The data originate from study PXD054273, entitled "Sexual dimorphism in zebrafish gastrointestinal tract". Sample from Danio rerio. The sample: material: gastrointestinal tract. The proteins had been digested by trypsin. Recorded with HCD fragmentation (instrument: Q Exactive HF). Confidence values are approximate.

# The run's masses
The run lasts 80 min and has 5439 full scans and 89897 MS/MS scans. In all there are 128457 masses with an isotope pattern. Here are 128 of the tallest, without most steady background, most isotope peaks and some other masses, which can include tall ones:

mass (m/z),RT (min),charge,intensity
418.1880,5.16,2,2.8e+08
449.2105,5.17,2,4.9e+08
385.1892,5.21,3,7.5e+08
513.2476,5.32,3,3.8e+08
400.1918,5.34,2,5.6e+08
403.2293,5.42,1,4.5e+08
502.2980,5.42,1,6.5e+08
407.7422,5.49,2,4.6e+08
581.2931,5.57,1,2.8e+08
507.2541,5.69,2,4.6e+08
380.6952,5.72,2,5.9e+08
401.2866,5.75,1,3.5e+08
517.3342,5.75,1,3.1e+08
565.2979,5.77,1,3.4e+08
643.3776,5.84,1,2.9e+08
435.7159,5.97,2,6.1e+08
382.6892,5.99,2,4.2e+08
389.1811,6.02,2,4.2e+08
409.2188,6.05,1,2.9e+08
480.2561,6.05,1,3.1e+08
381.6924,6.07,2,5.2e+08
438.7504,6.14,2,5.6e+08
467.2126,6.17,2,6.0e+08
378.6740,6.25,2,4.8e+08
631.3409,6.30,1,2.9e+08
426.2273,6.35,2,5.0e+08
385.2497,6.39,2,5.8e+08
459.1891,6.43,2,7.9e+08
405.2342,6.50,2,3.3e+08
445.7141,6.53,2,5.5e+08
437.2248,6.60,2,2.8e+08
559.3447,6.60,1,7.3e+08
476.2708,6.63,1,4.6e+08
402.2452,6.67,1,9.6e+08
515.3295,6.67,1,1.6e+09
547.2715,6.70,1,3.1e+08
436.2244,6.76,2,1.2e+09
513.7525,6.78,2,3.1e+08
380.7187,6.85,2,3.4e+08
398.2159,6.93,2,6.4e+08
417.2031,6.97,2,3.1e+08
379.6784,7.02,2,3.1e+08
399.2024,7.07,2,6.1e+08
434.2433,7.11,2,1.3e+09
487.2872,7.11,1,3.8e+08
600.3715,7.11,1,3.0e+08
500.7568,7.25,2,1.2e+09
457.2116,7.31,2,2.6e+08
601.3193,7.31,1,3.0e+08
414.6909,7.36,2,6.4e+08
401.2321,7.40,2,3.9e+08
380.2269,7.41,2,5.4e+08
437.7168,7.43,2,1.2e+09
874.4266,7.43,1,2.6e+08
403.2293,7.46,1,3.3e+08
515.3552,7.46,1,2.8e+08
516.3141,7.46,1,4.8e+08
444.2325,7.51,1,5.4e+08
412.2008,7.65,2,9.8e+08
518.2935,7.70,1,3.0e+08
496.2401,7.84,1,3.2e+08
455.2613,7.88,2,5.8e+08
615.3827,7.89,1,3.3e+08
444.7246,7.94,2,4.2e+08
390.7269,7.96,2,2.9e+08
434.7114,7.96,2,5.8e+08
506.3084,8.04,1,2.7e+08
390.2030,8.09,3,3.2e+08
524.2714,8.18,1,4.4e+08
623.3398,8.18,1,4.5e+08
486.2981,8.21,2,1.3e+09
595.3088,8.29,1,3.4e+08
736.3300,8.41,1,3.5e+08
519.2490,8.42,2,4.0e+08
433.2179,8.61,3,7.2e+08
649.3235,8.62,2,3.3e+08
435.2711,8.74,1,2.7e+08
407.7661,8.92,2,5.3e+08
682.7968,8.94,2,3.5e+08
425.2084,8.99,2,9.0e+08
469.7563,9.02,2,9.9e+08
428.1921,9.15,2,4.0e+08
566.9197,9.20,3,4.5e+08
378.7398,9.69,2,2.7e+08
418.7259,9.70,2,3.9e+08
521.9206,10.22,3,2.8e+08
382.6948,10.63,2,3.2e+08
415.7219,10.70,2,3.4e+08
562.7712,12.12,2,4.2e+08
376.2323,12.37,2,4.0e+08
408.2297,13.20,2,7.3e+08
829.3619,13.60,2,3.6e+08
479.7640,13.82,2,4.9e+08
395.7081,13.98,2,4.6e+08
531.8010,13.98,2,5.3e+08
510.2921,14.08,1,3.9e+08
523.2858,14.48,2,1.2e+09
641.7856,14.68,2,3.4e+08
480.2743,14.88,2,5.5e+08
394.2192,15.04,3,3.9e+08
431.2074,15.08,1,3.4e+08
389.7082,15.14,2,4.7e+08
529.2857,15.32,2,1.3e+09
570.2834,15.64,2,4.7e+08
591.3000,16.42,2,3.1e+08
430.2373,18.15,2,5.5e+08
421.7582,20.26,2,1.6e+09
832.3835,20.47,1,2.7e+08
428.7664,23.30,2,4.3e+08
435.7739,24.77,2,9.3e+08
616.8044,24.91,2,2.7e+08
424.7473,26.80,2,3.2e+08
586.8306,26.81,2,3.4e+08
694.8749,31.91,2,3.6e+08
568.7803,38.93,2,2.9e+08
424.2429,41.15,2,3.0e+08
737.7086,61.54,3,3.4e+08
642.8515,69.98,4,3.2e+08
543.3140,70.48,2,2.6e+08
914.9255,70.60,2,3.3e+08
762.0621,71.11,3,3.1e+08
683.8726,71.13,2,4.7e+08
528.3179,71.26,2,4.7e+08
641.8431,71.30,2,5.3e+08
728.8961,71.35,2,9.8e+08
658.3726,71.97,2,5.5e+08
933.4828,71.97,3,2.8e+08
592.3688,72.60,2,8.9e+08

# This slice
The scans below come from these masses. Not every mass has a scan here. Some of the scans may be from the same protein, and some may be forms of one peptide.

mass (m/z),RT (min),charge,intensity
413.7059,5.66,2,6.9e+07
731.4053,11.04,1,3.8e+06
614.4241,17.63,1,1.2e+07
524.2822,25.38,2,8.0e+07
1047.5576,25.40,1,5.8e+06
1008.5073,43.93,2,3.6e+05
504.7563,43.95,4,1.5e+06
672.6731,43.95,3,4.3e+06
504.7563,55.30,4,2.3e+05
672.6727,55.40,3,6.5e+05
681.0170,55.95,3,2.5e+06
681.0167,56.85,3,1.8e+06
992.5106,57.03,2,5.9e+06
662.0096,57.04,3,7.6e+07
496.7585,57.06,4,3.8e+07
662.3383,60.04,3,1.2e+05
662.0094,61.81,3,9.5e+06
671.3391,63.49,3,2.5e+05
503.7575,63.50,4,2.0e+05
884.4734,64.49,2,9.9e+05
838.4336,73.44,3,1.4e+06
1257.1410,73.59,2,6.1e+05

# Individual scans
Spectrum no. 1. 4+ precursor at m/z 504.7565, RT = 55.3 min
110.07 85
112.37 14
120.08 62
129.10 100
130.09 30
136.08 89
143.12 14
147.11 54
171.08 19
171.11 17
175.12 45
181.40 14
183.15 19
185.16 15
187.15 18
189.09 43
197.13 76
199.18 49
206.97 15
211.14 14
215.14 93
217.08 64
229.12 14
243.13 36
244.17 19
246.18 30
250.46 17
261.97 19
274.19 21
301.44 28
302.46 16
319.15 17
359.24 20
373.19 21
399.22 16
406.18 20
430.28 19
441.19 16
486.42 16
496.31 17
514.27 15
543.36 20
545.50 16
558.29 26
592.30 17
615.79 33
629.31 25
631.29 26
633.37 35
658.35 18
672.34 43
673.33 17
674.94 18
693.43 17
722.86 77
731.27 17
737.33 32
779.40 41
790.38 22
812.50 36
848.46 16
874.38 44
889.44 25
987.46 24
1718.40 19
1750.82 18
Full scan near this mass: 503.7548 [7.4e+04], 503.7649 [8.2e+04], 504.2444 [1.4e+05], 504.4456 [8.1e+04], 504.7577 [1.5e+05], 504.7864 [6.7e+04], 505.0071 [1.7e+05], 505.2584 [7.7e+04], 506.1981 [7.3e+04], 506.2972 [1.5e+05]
Putative peptide: LESELTIDKLHEW(+31.99)TNR
Estimated probability: 85%
From: Leukocyte elastase inhibitor isoform X1 (serpinb1, A0AC58I2K6)
Matched peaks: 110.07 is immonium H, 175.12 is y1, 215.14 is a2, 243.13 is b2, 373.19 is y3-NH3, 558.29 is y8++, 615.79 is y9++, 672.34 is y10++, 673.33 is b6, 722.86 is y11++, 737.33 is y5, 779.40 is y12++, 874.38 is y6, 987.46 is y7

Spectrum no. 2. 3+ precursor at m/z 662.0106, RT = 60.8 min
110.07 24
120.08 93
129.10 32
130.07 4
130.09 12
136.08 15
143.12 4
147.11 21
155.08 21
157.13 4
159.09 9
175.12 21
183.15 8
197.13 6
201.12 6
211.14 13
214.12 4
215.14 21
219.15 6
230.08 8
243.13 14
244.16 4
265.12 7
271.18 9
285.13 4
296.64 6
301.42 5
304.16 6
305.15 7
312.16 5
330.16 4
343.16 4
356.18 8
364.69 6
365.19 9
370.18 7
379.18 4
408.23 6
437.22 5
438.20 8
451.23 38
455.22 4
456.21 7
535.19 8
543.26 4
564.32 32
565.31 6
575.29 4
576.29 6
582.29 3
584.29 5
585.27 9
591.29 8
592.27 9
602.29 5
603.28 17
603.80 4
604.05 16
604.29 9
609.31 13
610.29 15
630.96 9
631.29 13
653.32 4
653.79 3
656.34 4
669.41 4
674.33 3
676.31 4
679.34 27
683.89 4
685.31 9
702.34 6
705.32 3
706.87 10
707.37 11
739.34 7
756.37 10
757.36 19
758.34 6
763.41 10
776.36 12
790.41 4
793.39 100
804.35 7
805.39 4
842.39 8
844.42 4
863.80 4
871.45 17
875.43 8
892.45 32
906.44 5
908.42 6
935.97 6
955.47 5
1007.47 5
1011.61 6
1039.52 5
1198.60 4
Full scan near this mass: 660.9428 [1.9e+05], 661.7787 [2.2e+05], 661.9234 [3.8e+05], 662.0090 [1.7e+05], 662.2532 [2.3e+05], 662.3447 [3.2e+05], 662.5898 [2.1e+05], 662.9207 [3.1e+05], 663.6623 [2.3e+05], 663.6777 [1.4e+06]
Compared with scan 1, this peptide measures about 31.99 Da lighter. The peaks in common include that scan's b2 and y1. Shifted by that mass, divided by the ion's charge: that scan's y5 to 705.32, y6 to 842.39, y7 to 955.47, y10++ to 656.34, y11++ to 706.87.
Putative peptide: LESELTIDKLHEWTNR
Estimated probability: 99%
From: Leukocyte elastase inhibitor isoform X1 (serpinb1, A0AC58I2K6)
Matched peaks: 110.07 is immonium H, 159.09 is immonium W, 175.12 is y1, 215.14 is a2, 243.13 is b2, 312.16 is b3-H2O, 330.16 is b3, 576.29 is y4, 591.29 is y9-NH3++, 656.34 is y10++, 705.32 is y5, 706.87 is y11++, 707.37 is y11++ 13C, 763.41 is y12++, 842.39 is y6, 871.45 is y14++, 935.97 is y15++, 955.47 is y7, 1198.60 is y9

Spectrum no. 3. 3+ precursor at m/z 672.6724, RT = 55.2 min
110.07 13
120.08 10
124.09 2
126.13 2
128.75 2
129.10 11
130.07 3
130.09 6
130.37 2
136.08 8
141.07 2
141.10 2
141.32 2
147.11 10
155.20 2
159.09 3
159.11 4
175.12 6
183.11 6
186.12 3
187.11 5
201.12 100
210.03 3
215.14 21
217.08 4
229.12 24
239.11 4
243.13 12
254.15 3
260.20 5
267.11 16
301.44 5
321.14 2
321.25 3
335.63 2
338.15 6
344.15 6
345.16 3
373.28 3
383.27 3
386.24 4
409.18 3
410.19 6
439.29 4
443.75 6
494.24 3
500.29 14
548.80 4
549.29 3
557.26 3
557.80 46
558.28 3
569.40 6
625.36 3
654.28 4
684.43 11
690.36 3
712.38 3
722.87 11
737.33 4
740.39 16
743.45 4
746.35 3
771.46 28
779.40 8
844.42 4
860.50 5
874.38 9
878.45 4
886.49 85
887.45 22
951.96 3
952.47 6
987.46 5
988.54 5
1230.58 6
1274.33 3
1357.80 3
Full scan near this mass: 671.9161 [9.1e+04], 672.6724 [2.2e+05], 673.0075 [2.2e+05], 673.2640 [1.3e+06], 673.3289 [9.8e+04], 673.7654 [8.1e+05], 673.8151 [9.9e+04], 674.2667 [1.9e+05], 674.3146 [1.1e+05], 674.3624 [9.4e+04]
Same neutral mass as scan 1, in a different charge state and at about the same time. Shared peaks include that scan's b2, y1, y5, y6, y7, y8++, y11++ and y12++.
Putative peptide: LESELTIDKLHEW(+31.99)TNR
Estimated probability: 85%
From: Leukocyte elastase inhibitor isoform X1 (serpinb1, A0AC58I2K6)
Matched peaks: 110.07 is immonium H, 159.09 is immonium W, 175.12 is y1, 215.14 is a2, 243.13 is b2, 494.24 is y7++, 558.28 is y8++, 722.87 is y11++, 737.33 is y5, 779.40 is y12++, 874.38 is y6, 878.45 is y14-H2O++, 887.45 is y14++, 951.96 is y15++, 987.46 is y7, 1230.58 is y9

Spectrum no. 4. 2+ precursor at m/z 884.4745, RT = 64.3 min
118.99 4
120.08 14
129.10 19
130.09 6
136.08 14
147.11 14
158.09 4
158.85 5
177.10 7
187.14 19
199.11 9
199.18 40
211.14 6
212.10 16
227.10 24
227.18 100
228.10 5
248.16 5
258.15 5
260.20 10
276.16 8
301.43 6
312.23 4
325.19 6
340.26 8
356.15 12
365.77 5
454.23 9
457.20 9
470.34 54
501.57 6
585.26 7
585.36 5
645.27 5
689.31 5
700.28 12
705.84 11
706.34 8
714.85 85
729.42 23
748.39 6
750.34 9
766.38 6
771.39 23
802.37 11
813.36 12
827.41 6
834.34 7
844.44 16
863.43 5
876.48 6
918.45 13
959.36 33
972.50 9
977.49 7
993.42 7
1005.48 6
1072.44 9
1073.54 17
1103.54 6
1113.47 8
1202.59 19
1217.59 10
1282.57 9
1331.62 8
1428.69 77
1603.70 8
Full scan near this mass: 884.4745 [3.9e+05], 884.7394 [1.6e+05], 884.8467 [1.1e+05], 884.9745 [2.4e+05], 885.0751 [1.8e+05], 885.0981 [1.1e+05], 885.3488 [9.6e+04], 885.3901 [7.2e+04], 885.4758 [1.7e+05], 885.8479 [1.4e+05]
Putative peptide: ILLPEETQDGSDPLLK
Estimated probability: 99%
From: Leukocyte elastase inhibitor isoform X1 (serpinb1, A0AC58I2K6)
Matched peaks: 129.10 is y1-H2O, 130.09 is y1-NH3, 147.11 is y1, 199.11 is internal PE-CO, 199.18 is a2, 211.14 is internal LP, 227.10 is internal PE, 227.18 is b2, 260.20 is y2, 340.26 is b3, 356.15 is internal PEE, 457.20 is internal PEET, 470.34 is y4, 585.26 is internal PEETQ, 585.36 is y5, 700.28 is internal PEETQD, 705.84 is y13-H2O++, 706.34 is y13-NH3++, 714.85 is y13++, 729.42 is y7, 771.39 is y14++, 827.41 is y8-NH3, 844.44 is y8, 972.50 is y9, 1073.54 is y10, 1202.59 is y11, 1331.62 is y12, 1428.69 is y13

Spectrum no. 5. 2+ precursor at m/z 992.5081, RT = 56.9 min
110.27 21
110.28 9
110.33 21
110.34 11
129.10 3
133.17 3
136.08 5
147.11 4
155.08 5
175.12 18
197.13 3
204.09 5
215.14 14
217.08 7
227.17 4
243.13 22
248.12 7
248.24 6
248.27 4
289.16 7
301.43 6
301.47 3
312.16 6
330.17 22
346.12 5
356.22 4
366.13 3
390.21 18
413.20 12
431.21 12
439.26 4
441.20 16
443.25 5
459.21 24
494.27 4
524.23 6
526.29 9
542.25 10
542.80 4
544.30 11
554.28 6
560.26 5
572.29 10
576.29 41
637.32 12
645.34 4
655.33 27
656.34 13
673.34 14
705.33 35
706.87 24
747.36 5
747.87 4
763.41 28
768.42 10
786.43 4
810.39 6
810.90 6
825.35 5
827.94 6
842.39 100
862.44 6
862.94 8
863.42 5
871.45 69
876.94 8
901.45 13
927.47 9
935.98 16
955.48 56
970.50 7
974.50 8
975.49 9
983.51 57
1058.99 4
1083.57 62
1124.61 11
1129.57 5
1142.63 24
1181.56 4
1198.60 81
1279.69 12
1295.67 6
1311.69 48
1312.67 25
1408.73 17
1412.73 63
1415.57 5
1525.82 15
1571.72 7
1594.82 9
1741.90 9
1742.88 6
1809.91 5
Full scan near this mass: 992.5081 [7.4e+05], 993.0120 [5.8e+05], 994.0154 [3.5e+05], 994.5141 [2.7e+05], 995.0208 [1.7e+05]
The same neutral mass as scan 2, at another charge, but 4 min earlier. Shared peaks include that scan's y6, y7, y9, y10++, y11++, y12++, y14++ and y15++.
Putative peptide: LESELTIDKLHEWTNR
Estimated probability: 99%
From: Leukocyte elastase inhibitor isoform X1 (serpinb1, A0AC58I2K6)
Matched peaks: 175.12 is y1, 215.14 is a2, 217.08 is internal ES, 243.13 is b2, 289.16 is y2, 312.16 is b3-H2O, 330.17 is b3, 346.12 is internal ESE, 390.21 is y3, 431.21 is a4, 441.20 is b4-H2O, 443.25 is internal LTID, 459.21 is b4, 544.30 is a5, 554.28 is b5-H2O, 572.29 is b5, 576.29 is y4, 655.33 is b6-H2O, 656.34 is y10++, 673.34 is b6, 705.33 is y5, 706.87 is y11++, 763.41 is y12++, 768.42 is b7-H2O, 786.43 is b7, 827.94 is y13++, 842.39 is y6, 862.44 is y14-H2O++, 862.94 is y14-NH3++, 871.45 is y14++, 901.45 is b8, 935.98 is y15++, 955.48 is y7, 983.51 is precursor-H2O++, 1083.57 is y8, 1124.61 is b10-H2O, 1142.63 is b10, 1181.56 is y9-NH3, 1198.60 is y9, 1279.69 is b11, 1311.69 is y10, 1408.73 is b12, 1412.73 is y11, 1525.82 is y12, 1594.82 is b13, 1741.90 is y14, 1809.91 is b15

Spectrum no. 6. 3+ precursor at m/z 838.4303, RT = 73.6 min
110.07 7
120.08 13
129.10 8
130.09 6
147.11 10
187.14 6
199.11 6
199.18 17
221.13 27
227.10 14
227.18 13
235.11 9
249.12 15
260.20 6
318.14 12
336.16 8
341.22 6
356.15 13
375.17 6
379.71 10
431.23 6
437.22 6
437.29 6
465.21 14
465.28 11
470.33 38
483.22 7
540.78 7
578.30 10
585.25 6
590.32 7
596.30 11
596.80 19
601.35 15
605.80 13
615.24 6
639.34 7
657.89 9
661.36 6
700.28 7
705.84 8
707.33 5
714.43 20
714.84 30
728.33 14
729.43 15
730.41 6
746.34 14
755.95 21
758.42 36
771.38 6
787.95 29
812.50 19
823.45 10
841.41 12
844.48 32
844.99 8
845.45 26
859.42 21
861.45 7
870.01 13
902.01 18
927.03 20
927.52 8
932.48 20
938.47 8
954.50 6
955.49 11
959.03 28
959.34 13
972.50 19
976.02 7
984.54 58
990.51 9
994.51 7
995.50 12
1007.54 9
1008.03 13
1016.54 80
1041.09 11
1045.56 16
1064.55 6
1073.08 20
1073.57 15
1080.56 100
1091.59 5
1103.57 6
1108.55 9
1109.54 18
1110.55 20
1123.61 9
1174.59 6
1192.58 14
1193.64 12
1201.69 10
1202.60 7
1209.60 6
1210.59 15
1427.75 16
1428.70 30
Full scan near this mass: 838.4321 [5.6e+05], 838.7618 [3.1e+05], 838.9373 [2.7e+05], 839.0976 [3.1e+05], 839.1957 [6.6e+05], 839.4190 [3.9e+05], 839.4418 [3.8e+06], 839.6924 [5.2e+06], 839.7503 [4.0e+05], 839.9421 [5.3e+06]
Putative peptide: (+43.01)-EELSMLILLPEETQDGSDPLLK
Estimated probability: 30%
From: Leukocyte elastase inhibitor isoform X1 (serpinb1, A0AC58I2K6), if the peptide is right
Matched peaks: 129.10 is y1-H2O, 130.09 is y1-NH3, 147.11 is y1, 187.14 is y3++, 260.20 is y2, 470.33 is y4, 615.24 is b5-H2O, 705.84 is y13-H2O++, 714.84 is y13++, 728.33 is b6-H2O, 746.34 is b6, 771.38 is y14++, 841.41 is b7-H2O, 859.42 is b7, 954.50 is b8-H2O, 972.50 is b8, 1202.60 is y11, 1428.70 is y13

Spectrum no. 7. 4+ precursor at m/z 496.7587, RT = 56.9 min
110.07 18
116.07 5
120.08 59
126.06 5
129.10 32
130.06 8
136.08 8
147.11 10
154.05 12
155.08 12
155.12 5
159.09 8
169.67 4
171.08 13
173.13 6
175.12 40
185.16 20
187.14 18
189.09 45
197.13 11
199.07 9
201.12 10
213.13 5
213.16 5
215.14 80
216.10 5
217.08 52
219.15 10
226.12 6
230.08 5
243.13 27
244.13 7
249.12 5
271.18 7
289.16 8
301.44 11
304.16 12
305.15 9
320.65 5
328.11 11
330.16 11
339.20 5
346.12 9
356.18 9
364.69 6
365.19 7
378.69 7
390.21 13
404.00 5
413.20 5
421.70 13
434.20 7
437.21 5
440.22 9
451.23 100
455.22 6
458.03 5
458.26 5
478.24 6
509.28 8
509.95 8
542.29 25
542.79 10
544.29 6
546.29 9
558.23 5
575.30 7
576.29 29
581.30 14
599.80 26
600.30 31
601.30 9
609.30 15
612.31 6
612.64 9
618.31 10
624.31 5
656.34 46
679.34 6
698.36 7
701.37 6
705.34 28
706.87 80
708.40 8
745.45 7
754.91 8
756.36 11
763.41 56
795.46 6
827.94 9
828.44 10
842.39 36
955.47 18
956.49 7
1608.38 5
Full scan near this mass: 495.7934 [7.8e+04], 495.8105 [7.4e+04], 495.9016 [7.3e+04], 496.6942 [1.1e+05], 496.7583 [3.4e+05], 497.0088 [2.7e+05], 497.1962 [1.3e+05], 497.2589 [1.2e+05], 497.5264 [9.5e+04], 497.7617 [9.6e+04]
Same neutral mass as scan 5, at another charge and at about the same time. The peaks in common include scan 5's y4, y5, y6, y7, y10++, y11++, y12++ and y13++.
Putative peptide: LESELTIDKLHEWTNR
Estimated probability: 99%
From: Leukocyte elastase inhibitor isoform X1 (serpinb1, A0AC58I2K6)
Matched peaks: 110.07 is immonium H, 159.09 is immonium W, 175.12 is y1, 189.09 is internal ES-CO, 199.07 is internal ES-H2O, 215.14 is a2, 216.10 is internal TN, 217.08 is internal ES, 243.13 is b2, 289.16 is y2, 328.11 is internal ESE-H2O, 330.16 is b3, 346.12 is internal ESE, 390.21 is y3, 421.70 is y6++, 458.26 is internal TIDK, 478.24 is y7++, 509.28 is y12+++, 542.29 is y8++, 576.29 is y4, 581.30 is y14+++, 599.80 is y9++, 600.30 is y9++ 13C, 624.31 is y15+++, 656.34 is y10++, 698.36 is y11-NH3++, 705.34 is y5, 706.87 is y11++, 763.41 is y12++, 827.94 is y13++, 828.44 is y13++ 13C, 842.39 is y6, 955.47 is y7

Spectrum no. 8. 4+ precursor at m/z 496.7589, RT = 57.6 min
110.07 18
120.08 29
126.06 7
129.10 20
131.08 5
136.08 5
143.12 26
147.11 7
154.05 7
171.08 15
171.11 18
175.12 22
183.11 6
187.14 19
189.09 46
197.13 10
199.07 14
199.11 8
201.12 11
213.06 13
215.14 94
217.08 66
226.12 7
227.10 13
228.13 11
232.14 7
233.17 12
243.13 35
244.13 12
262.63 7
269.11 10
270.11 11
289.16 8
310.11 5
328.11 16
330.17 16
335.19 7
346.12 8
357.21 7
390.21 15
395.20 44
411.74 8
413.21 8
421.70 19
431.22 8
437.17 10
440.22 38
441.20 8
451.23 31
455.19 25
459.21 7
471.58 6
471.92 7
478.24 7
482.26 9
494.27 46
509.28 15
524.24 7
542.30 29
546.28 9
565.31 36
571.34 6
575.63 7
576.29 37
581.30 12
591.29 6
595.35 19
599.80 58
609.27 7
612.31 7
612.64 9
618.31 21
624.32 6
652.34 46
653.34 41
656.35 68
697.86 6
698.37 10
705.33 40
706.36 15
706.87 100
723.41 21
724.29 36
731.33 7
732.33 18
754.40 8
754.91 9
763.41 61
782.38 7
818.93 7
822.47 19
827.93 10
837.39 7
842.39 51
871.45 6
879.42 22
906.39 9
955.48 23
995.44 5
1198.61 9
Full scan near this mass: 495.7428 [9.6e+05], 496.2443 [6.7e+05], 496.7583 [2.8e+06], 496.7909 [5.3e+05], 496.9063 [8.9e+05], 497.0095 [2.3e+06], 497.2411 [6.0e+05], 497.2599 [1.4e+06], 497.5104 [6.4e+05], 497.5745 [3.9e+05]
Same precursor as scan 7. Shared peaks include scan 7's y9++, y10++, y11++, y12++, y12+++, y13++, y14+++ and y15+++.
Putative peptide: LESELTIDKLHEWTNR
Estimated probability: 99%
From: Leukocyte elastase inhibitor isoform X1 (serpinb1, A0AC58I2K6)
Matched peaks: 110.07 is immonium H, 175.12 is y1, 189.09 is internal ES-CO, 199.07 is internal ES-H2O, 215.14 is a2, 217.08 is internal ES, 243.13 is b2, 244.13 is internal DK, 289.16 is y2, 328.11 is internal ESE-H2O, 330.17 is b3, 346.12 is internal ESE, 357.21 is internal IDK, 390.21 is y3, 421.70 is y6++, 431.22 is a4, 441.20 is b4-H2O, 459.21 is b4, 471.58 is y11+++, 471.92 is y11+++ 13C, 478.24 is y7++, 509.28 is y12+++, 542.30 is y8++, 576.29 is y4, 581.30 is y14+++, 591.29 is y9-NH3++, 599.80 is y9++, 624.32 is y15+++, 656.35 is y10++, 697.86 is y11-H2O++, 698.37 is y11-H2O++ 13C, 705.33 is y5, 706.87 is y11++, 754.40 is y12-H2O++, 763.41 is y12++, 818.93 is y13-H2O++, 827.93 is y13++, 842.39 is y6, 871.45 is y14++, 955.48 is y7, 1198.61 is y9
Probable second peptide in the scan: HMWPGDLSAVYGR (3+), giving 232.14 is y2, 269.11 is b2, 395.20 is y3, 455.19 is b3, 494.27 is y4, 565.31 is y5, 652.34 is y6, 724.29 is b6, 995.44 is b9

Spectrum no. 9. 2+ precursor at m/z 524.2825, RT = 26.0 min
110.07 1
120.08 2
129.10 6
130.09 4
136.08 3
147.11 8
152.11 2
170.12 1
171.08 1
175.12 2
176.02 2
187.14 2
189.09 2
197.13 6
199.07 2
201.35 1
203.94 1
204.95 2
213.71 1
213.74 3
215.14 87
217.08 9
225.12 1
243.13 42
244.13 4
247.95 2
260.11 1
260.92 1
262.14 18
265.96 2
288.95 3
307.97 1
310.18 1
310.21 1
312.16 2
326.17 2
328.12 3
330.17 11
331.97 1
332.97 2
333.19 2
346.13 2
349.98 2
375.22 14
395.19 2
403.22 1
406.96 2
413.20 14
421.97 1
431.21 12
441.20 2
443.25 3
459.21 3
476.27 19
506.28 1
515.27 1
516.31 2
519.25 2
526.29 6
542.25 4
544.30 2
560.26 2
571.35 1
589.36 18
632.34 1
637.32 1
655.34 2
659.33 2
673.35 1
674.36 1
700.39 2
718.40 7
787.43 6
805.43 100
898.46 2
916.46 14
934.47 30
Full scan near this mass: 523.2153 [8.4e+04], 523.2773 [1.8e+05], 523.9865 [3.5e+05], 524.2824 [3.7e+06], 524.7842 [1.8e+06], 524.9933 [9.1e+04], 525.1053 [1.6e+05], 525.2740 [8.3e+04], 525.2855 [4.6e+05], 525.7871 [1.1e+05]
Relative to scan 5, the neutral mass is about 936.45 Da lighter. Recurring here: scan 5's b2, b3, b4 and b6. Shifted by that mass: scan 5's y8 to 147.11 (y1 here), y9 to 262.14 (y2 here), y11 to 476.27 (y4 here), y12 to 589.36 (y5 here), y14 to 805.43 (y7 here).
Putative peptide: LESELTIDK
Estimated probability: 99%
From: Leukocyte elastase inhibitor isoform X1 (serpinb1, A0AC58I2K6)
Matched peaks: 129.10 is y1-H2O, 130.09 is y1-NH3, 147.11 is y1, 189.09 is internal ES-CO, 199.07 is internal ES-H2O, 215.14 is a2, 217.08 is internal ES, 225.12 is b2-H2O, 243.13 is b2, 262.14 is y2, 312.16 is b3-H2O, 328.12 is internal ESE-H2O, 330.17 is b3, 346.13 is internal ESE, 375.22 is y3, 403.22 is y7++, 431.21 is a4, 441.20 is b4-H2O, 443.25 is internal LTID, 459.21 is b4, 476.27 is y4, 515.27 is precursor-H2O++, 571.35 is y5-H2O, 589.36 is y5, 655.34 is b6-H2O, 673.35 is b6, 700.39 is y6-H2O, 718.40 is y6, 787.43 is y7-H2O, 805.43 is y7, 916.46 is y8-H2O, 934.47 is y8

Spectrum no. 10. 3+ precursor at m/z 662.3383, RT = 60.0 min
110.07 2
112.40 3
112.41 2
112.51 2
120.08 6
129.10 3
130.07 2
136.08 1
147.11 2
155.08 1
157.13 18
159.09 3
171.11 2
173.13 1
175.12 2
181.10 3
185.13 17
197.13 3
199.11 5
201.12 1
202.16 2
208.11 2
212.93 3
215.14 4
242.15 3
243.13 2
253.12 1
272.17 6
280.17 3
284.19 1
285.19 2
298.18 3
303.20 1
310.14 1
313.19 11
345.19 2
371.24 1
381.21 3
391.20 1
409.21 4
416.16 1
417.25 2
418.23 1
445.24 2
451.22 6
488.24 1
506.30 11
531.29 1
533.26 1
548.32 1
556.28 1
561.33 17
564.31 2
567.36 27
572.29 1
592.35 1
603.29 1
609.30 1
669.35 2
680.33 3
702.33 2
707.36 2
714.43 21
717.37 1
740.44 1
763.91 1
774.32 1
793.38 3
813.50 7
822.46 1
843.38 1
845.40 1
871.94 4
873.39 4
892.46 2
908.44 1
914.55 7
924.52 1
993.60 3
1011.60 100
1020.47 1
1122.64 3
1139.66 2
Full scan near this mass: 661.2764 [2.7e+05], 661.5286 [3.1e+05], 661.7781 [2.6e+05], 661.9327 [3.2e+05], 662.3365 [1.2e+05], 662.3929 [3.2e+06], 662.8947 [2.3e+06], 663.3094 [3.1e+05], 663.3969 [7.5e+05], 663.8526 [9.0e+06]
Putative peptide: LESELTIDKLHEWTN(+0.98)R
Estimated probability: 35%
From: Leukocyte elastase inhibitor isoform X1 (serpinb1, A0AC58I2K6), if the peptide is right
Matched peaks: 110.07 is immonium H, 159.09 is immonium W, 175.12 is y1, 215.14 is a2, 243.13 is b2, 391.20 is y3, 572.29 is b5, 707.36 is y11++, 763.91 is y12++, 843.38 is y6, 871.94 is y14++

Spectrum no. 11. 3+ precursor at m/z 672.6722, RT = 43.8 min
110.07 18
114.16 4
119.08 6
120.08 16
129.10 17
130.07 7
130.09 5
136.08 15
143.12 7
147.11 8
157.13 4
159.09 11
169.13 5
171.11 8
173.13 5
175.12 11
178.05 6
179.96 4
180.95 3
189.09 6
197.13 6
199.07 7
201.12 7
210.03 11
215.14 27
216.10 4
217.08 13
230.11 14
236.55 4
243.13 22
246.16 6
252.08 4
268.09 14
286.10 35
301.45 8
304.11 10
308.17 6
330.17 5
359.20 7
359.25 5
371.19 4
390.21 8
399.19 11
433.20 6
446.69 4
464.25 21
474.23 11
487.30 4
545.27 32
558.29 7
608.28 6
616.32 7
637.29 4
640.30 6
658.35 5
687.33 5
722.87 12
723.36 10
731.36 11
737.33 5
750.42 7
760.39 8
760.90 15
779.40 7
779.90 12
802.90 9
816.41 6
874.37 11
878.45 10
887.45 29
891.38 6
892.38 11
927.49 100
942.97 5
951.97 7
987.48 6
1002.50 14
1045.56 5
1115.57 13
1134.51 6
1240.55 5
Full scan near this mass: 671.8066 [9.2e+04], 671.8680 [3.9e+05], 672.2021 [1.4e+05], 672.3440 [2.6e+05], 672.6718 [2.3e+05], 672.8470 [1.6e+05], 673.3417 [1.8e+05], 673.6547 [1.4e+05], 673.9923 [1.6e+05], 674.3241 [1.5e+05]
Same precursor as scan 3, but 11 min earlier. The peaks in common include that scan's y5, y6, y7, y8++, y11++, y12++, y14++ and y15++.
Putative peptide: LESELTIDKLHEW(+31.99)TNR
Estimated probability: 90%
From: Leukocyte elastase inhibitor isoform X1 (serpinb1, A0AC58I2K6)
Matched peaks: 110.07 is immonium H, 159.09 is immonium W, 175.12 is y1, 215.14 is a2, 243.13 is b2, 330.17 is b3, 390.21 is y3, 558.29 is y8++, 608.28 is y4, 722.87 is y11++, 737.33 is y5, 779.40 is y12++, 779.90 is y12++ 13C, 874.37 is y6, 878.45 is y14-H2O++, 887.45 is y14++, 942.97 is y15-H2O++, 951.97 is y15++, 987.48 is y7, 1115.57 is y8

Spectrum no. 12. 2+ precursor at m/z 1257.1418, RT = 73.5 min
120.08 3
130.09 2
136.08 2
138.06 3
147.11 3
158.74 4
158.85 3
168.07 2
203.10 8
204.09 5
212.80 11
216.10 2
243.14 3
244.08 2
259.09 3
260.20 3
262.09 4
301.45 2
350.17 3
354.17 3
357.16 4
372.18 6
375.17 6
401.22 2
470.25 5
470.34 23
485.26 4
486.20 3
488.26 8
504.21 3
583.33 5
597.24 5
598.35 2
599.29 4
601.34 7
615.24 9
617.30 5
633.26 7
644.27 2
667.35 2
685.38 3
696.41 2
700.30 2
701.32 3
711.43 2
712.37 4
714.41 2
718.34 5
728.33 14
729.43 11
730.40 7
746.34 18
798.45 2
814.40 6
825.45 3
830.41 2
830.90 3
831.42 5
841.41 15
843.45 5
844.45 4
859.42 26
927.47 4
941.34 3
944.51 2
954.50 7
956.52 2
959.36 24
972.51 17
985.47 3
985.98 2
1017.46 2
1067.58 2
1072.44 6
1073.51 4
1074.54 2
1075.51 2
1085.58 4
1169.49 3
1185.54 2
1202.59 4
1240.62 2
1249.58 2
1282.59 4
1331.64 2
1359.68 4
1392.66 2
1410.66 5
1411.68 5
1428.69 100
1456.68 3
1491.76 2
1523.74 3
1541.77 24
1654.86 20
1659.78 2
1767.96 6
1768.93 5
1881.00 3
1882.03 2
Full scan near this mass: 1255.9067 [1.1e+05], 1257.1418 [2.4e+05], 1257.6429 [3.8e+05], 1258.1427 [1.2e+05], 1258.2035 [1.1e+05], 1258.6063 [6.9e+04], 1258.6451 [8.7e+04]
Putative peptide: none found

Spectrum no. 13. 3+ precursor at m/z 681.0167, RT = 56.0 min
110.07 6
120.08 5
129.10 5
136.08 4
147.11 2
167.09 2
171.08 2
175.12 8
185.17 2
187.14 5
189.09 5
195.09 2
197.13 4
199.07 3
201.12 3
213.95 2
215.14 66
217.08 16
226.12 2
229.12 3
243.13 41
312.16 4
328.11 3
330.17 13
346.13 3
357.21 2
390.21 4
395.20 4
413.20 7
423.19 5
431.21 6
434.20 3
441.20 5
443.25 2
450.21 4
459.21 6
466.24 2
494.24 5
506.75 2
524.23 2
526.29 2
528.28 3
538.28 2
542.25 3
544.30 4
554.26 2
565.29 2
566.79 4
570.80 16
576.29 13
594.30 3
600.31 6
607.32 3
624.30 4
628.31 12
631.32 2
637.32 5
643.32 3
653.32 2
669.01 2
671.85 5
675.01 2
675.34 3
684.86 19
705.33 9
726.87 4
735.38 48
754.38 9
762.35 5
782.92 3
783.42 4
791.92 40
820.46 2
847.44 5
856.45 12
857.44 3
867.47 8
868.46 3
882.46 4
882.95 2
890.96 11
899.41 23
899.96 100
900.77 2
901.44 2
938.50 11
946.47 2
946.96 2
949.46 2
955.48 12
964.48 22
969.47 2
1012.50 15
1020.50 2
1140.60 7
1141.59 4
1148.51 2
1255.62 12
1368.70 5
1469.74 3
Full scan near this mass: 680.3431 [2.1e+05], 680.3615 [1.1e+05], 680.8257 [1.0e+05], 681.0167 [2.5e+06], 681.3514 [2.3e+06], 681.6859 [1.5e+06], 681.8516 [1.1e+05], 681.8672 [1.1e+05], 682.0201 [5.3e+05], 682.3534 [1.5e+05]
Relative to scan 2, this peptide measures about 57.02 Da heavier. Shared peaks include scan 2's b2, b3, y1, y4 and y5. Shifted by that mass, divided by the ion's charge: scan 2's y6 to 899.41, y7 to 1012.50, y9 to 1255.62, y10++ to 684.86, y11++ to 735.38.
Putative peptide: LESELTIDKLH(+57.02)EWTNR
Estimated probability: 65%
Alternative assignments: LESELTIDKLHE(+57.02)WTNR, 10%
From: Leukocyte elastase inhibitor isoform X1 (serpinb1, A0AC58I2K6), if the peptide is right
Matched peaks (best match): 110.07 is immonium H, 175.12 is y1, 189.09 is internal ES-CO, 199.07 is internal ES-H2O, 201.12 is internal ID-CO, 215.14 is a2, 217.08 is internal ES, 229.12 is internal ID, 243.13 is b2, 312.16 is b3-H2O, 328.11 is internal ESE-H2O, 330.17 is b3, 346.13 is internal ESE, 357.21 is internal IDK, 390.21 is y3, 431.21 is a4, 441.20 is b4-H2O, 443.25 is internal LTID, 450.21 is y6++, 459.21 is b4, 506.75 is y7++, 570.80 is y8++, 576.29 is y4, 600.31 is y14+++, 628.31 is y9++, 643.32 is y15+++, 675.01 is precursor-H2O+++, 675.34 is precursor-NH3+++, 684.86 is y10++, 705.33 is y5, 726.87 is y11-NH3++, 735.38 is y11++, 782.92 is y12-H2O++, 783.42 is y12-NH3++, 791.92 is y12++, 847.44 is y13-H2O++, 856.45 is y13++, 890.96 is y14-H2O++, 899.41 is y6, 899.96 is y14++, 955.48 is y15-H2O++, 964.48 is y15++, 1012.50 is y7, 1140.60 is y8, 1255.62 is y9, 1368.70 is y10, 1469.74 is y11

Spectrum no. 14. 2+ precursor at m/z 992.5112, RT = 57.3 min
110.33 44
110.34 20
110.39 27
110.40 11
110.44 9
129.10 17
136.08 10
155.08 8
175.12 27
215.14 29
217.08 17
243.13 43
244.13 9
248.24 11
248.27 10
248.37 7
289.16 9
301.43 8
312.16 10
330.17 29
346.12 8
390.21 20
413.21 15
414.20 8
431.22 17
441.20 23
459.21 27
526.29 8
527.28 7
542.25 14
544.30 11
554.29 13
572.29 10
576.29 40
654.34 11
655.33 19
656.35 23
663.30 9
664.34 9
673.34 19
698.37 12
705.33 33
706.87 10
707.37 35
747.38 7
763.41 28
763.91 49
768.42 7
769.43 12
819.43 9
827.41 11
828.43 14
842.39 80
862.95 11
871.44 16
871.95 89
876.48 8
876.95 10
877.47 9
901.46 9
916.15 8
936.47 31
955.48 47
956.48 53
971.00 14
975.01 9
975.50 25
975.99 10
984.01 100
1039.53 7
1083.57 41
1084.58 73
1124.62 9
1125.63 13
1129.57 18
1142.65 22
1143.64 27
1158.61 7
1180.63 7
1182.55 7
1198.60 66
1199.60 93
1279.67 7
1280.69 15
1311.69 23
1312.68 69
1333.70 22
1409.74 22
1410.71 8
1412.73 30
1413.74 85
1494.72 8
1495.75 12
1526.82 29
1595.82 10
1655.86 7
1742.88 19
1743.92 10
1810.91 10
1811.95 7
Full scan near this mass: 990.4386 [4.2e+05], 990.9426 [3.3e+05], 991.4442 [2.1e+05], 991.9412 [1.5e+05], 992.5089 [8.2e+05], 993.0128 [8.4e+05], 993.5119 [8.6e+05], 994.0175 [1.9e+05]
The same neutral mass as scan 8, at another charge and at about the same time. Recurring here: that scan's y5, y6, y7, y9, y10++, y11++, y12++ and y14++.
Putative peptide: LESELTIDKLHEWTNR
Estimated probability: 99%
From: Leukocyte elastase inhibitor isoform X1 (serpinb1, A0AC58I2K6)
Matched peaks: 175.12 is y1, 215.14 is a2, 217.08 is internal ES, 243.13 is b2, 289.16 is y2, 312.16 is b3-H2O, 330.17 is b3, 346.12 is internal ESE, 390.21 is y3, 431.22 is a4, 441.20 is b4-H2O, 459.21 is b4, 544.30 is a5, 554.29 is b5-H2O, 572.29 is b5, 576.29 is y4, 655.33 is b6-H2O, 656.35 is y10++, 673.34 is b6, 698.37 is y11-NH3++, 705.33 is y5, 706.87 is y11++, 763.41 is y12++, 763.91 is y12++ 13C, 768.42 is b7-H2O, 819.43 is y13-NH3++, 842.39 is y6, 862.95 is y14-NH3++, 871.44 is y14++, 901.46 is b8, 955.48 is y7, 956.48 is y7 13C, 984.01 is precursor-NH3++, 1083.57 is y8, 1124.62 is b10-H2O, 1142.65 is b10, 1198.60 is y9, 1199.60 is y9 13C, 1279.67 is b11, 1311.69 is y10, 1412.73 is y11

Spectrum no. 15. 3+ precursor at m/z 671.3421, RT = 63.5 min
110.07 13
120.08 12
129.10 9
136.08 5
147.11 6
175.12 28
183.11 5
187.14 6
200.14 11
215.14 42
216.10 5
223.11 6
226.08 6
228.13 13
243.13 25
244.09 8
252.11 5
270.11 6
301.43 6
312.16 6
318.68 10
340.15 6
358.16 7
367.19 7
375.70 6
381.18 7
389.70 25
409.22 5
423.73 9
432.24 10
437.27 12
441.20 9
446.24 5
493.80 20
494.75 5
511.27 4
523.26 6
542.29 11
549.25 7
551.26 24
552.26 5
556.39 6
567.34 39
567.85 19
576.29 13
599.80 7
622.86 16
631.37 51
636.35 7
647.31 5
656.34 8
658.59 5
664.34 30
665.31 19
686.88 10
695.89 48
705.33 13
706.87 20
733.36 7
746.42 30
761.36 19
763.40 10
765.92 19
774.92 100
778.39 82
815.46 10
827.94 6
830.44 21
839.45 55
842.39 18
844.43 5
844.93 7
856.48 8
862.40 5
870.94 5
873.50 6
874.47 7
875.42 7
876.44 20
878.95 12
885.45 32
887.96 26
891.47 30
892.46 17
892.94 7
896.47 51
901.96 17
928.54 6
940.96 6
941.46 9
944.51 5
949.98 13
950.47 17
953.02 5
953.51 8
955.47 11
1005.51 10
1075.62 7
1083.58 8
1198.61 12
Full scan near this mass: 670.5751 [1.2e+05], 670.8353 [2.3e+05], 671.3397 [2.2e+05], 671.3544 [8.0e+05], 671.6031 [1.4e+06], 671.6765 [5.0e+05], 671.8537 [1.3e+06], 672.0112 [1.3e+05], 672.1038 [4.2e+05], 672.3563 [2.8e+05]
Against scan 2, the neutral mass is about 27.99 Da heavier. Recurring here: scan 2's y4, y5, y6, y7, y9, y10++, y11++ and y12++. Shifted by that mass, divided by the ion's charge: that scan's b3 to 358.16, y14++ to 885.45, y15++ to 949.98.
Putative peptide: LES(+27.99)ELTIDKLHEWTNR
Estimated probability: 90%
From: Leukocyte elastase inhibitor isoform X1 (serpinb1, A0AC58I2K6)
Matched peaks: 110.07 is immonium H, 175.12 is y1, 215.14 is a2, 243.13 is b2, 340.15 is b3-H2O, 358.16 is b3, 542.29 is y8++, 576.29 is y4, 599.80 is y9++, 656.34 is y10++, 705.33 is y5, 706.87 is y11++, 763.40 is y12++, 827.94 is y13++, 842.39 is y6, 876.44 is y14-H2O++, 885.45 is y14++, 940.96 is y15-H2O++, 941.46 is y15-NH3++, 949.98 is y15++, 950.47 is y15++ 13C, 955.47 is y7, 1083.58 is y8, 1198.61 is y9

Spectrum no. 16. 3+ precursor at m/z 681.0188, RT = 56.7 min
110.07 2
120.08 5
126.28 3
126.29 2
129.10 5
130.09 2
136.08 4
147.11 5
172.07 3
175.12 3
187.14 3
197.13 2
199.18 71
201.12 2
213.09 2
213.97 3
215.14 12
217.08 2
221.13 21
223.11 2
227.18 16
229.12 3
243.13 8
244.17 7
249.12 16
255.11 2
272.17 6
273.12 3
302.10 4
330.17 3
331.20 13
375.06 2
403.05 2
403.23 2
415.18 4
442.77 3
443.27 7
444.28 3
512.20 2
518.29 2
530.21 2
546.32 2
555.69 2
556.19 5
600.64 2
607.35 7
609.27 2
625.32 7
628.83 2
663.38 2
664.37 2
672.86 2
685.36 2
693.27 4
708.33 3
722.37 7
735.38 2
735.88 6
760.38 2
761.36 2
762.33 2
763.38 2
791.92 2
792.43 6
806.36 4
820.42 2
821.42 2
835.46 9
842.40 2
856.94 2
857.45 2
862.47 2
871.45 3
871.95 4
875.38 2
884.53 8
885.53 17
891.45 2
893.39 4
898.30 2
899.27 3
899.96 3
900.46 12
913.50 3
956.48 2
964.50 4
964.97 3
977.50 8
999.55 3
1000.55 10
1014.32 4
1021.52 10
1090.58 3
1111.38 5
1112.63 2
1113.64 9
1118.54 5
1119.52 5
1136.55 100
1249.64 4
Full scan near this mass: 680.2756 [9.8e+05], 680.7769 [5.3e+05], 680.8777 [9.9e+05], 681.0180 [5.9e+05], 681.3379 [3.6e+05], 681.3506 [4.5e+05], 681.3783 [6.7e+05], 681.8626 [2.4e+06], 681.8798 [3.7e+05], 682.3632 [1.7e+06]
Putative peptide: LESELTID(+57.02)KLHEWTNR
Estimated probability: 15%
Alternative assignments: LESELTIDK(+57.02)LHEWTNR, 15%
From: Leukocyte elastase inhibitor isoform X1 (serpinb1, A0AC58I2K6), if the peptide is right
Matched peaks (best match): 110.07 is immonium H, 175.12 is y1, 215.14 is a2, 243.13 is b2, 330.17 is b3, 735.38 is y11++, 791.92 is y12++, 842.40 is y6, 891.45 is y14-NH3++, 899.96 is y14++

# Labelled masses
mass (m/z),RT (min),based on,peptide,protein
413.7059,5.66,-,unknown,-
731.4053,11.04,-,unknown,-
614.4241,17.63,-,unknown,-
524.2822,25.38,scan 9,LESELTIDK,serpinb1
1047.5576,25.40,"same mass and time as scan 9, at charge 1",LESELTIDK,serpinb1
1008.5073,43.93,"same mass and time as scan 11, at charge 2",LESELTIDKLHEW(+31.99)TNR,serpinb1
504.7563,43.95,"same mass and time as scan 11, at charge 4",LESELTIDKLHEW(+31.99)TNR,serpinb1
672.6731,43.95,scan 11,LESELTIDKLHEW(+31.99)TNR,serpinb1
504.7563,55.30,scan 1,LESELTIDKLHEW(+31.99)TNR,serpinb1
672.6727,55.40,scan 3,LESELTIDKLHEW(+31.99)TNR,serpinb1
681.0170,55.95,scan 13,LESELTIDKLH(+57.02)EWTNR (uncertain),"serpinb1, if the peptide is right"
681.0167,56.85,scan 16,LESELTID(+57.02)KLHEWTNR (only a guess),"serpinb1, if the peptide is right"
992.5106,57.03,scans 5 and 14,LESELTIDKLHEWTNR,serpinb1
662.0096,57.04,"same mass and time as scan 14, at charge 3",LESELTIDKLHEWTNR,serpinb1
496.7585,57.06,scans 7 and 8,LESELTIDKLHEWTNR,serpinb1
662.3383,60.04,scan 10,LESELTIDKLHEWTN(+0.98)R (only a guess),"serpinb1, if the peptide is right"
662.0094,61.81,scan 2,LESELTIDKLHEWTNR,serpinb1
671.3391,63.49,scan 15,LES(+27.99)ELTIDKLHEWTNR,serpinb1
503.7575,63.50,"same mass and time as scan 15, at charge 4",LES(+27.99)ELTIDKLHEWTNR,serpinb1
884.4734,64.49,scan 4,ILLPEETQDGSDPLLK,serpinb1
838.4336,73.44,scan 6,(+43.01)-EELSMLILLPEETQDGSDPLLK (only a guess),"serpinb1, if the peptide is right"
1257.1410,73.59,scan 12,unknown,-

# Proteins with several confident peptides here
- Scans 1, 2, 3, 4, 5, 7, 8, 9, 11, 14 and 15: 3 peptides of Leukocyte elastase inhibitor isoform X1 (serpinb1, A0AC58I2K6). These scans cover residues 230-261 of its 380 residues. Scans 6, 10, 13 and 16 may belong here too.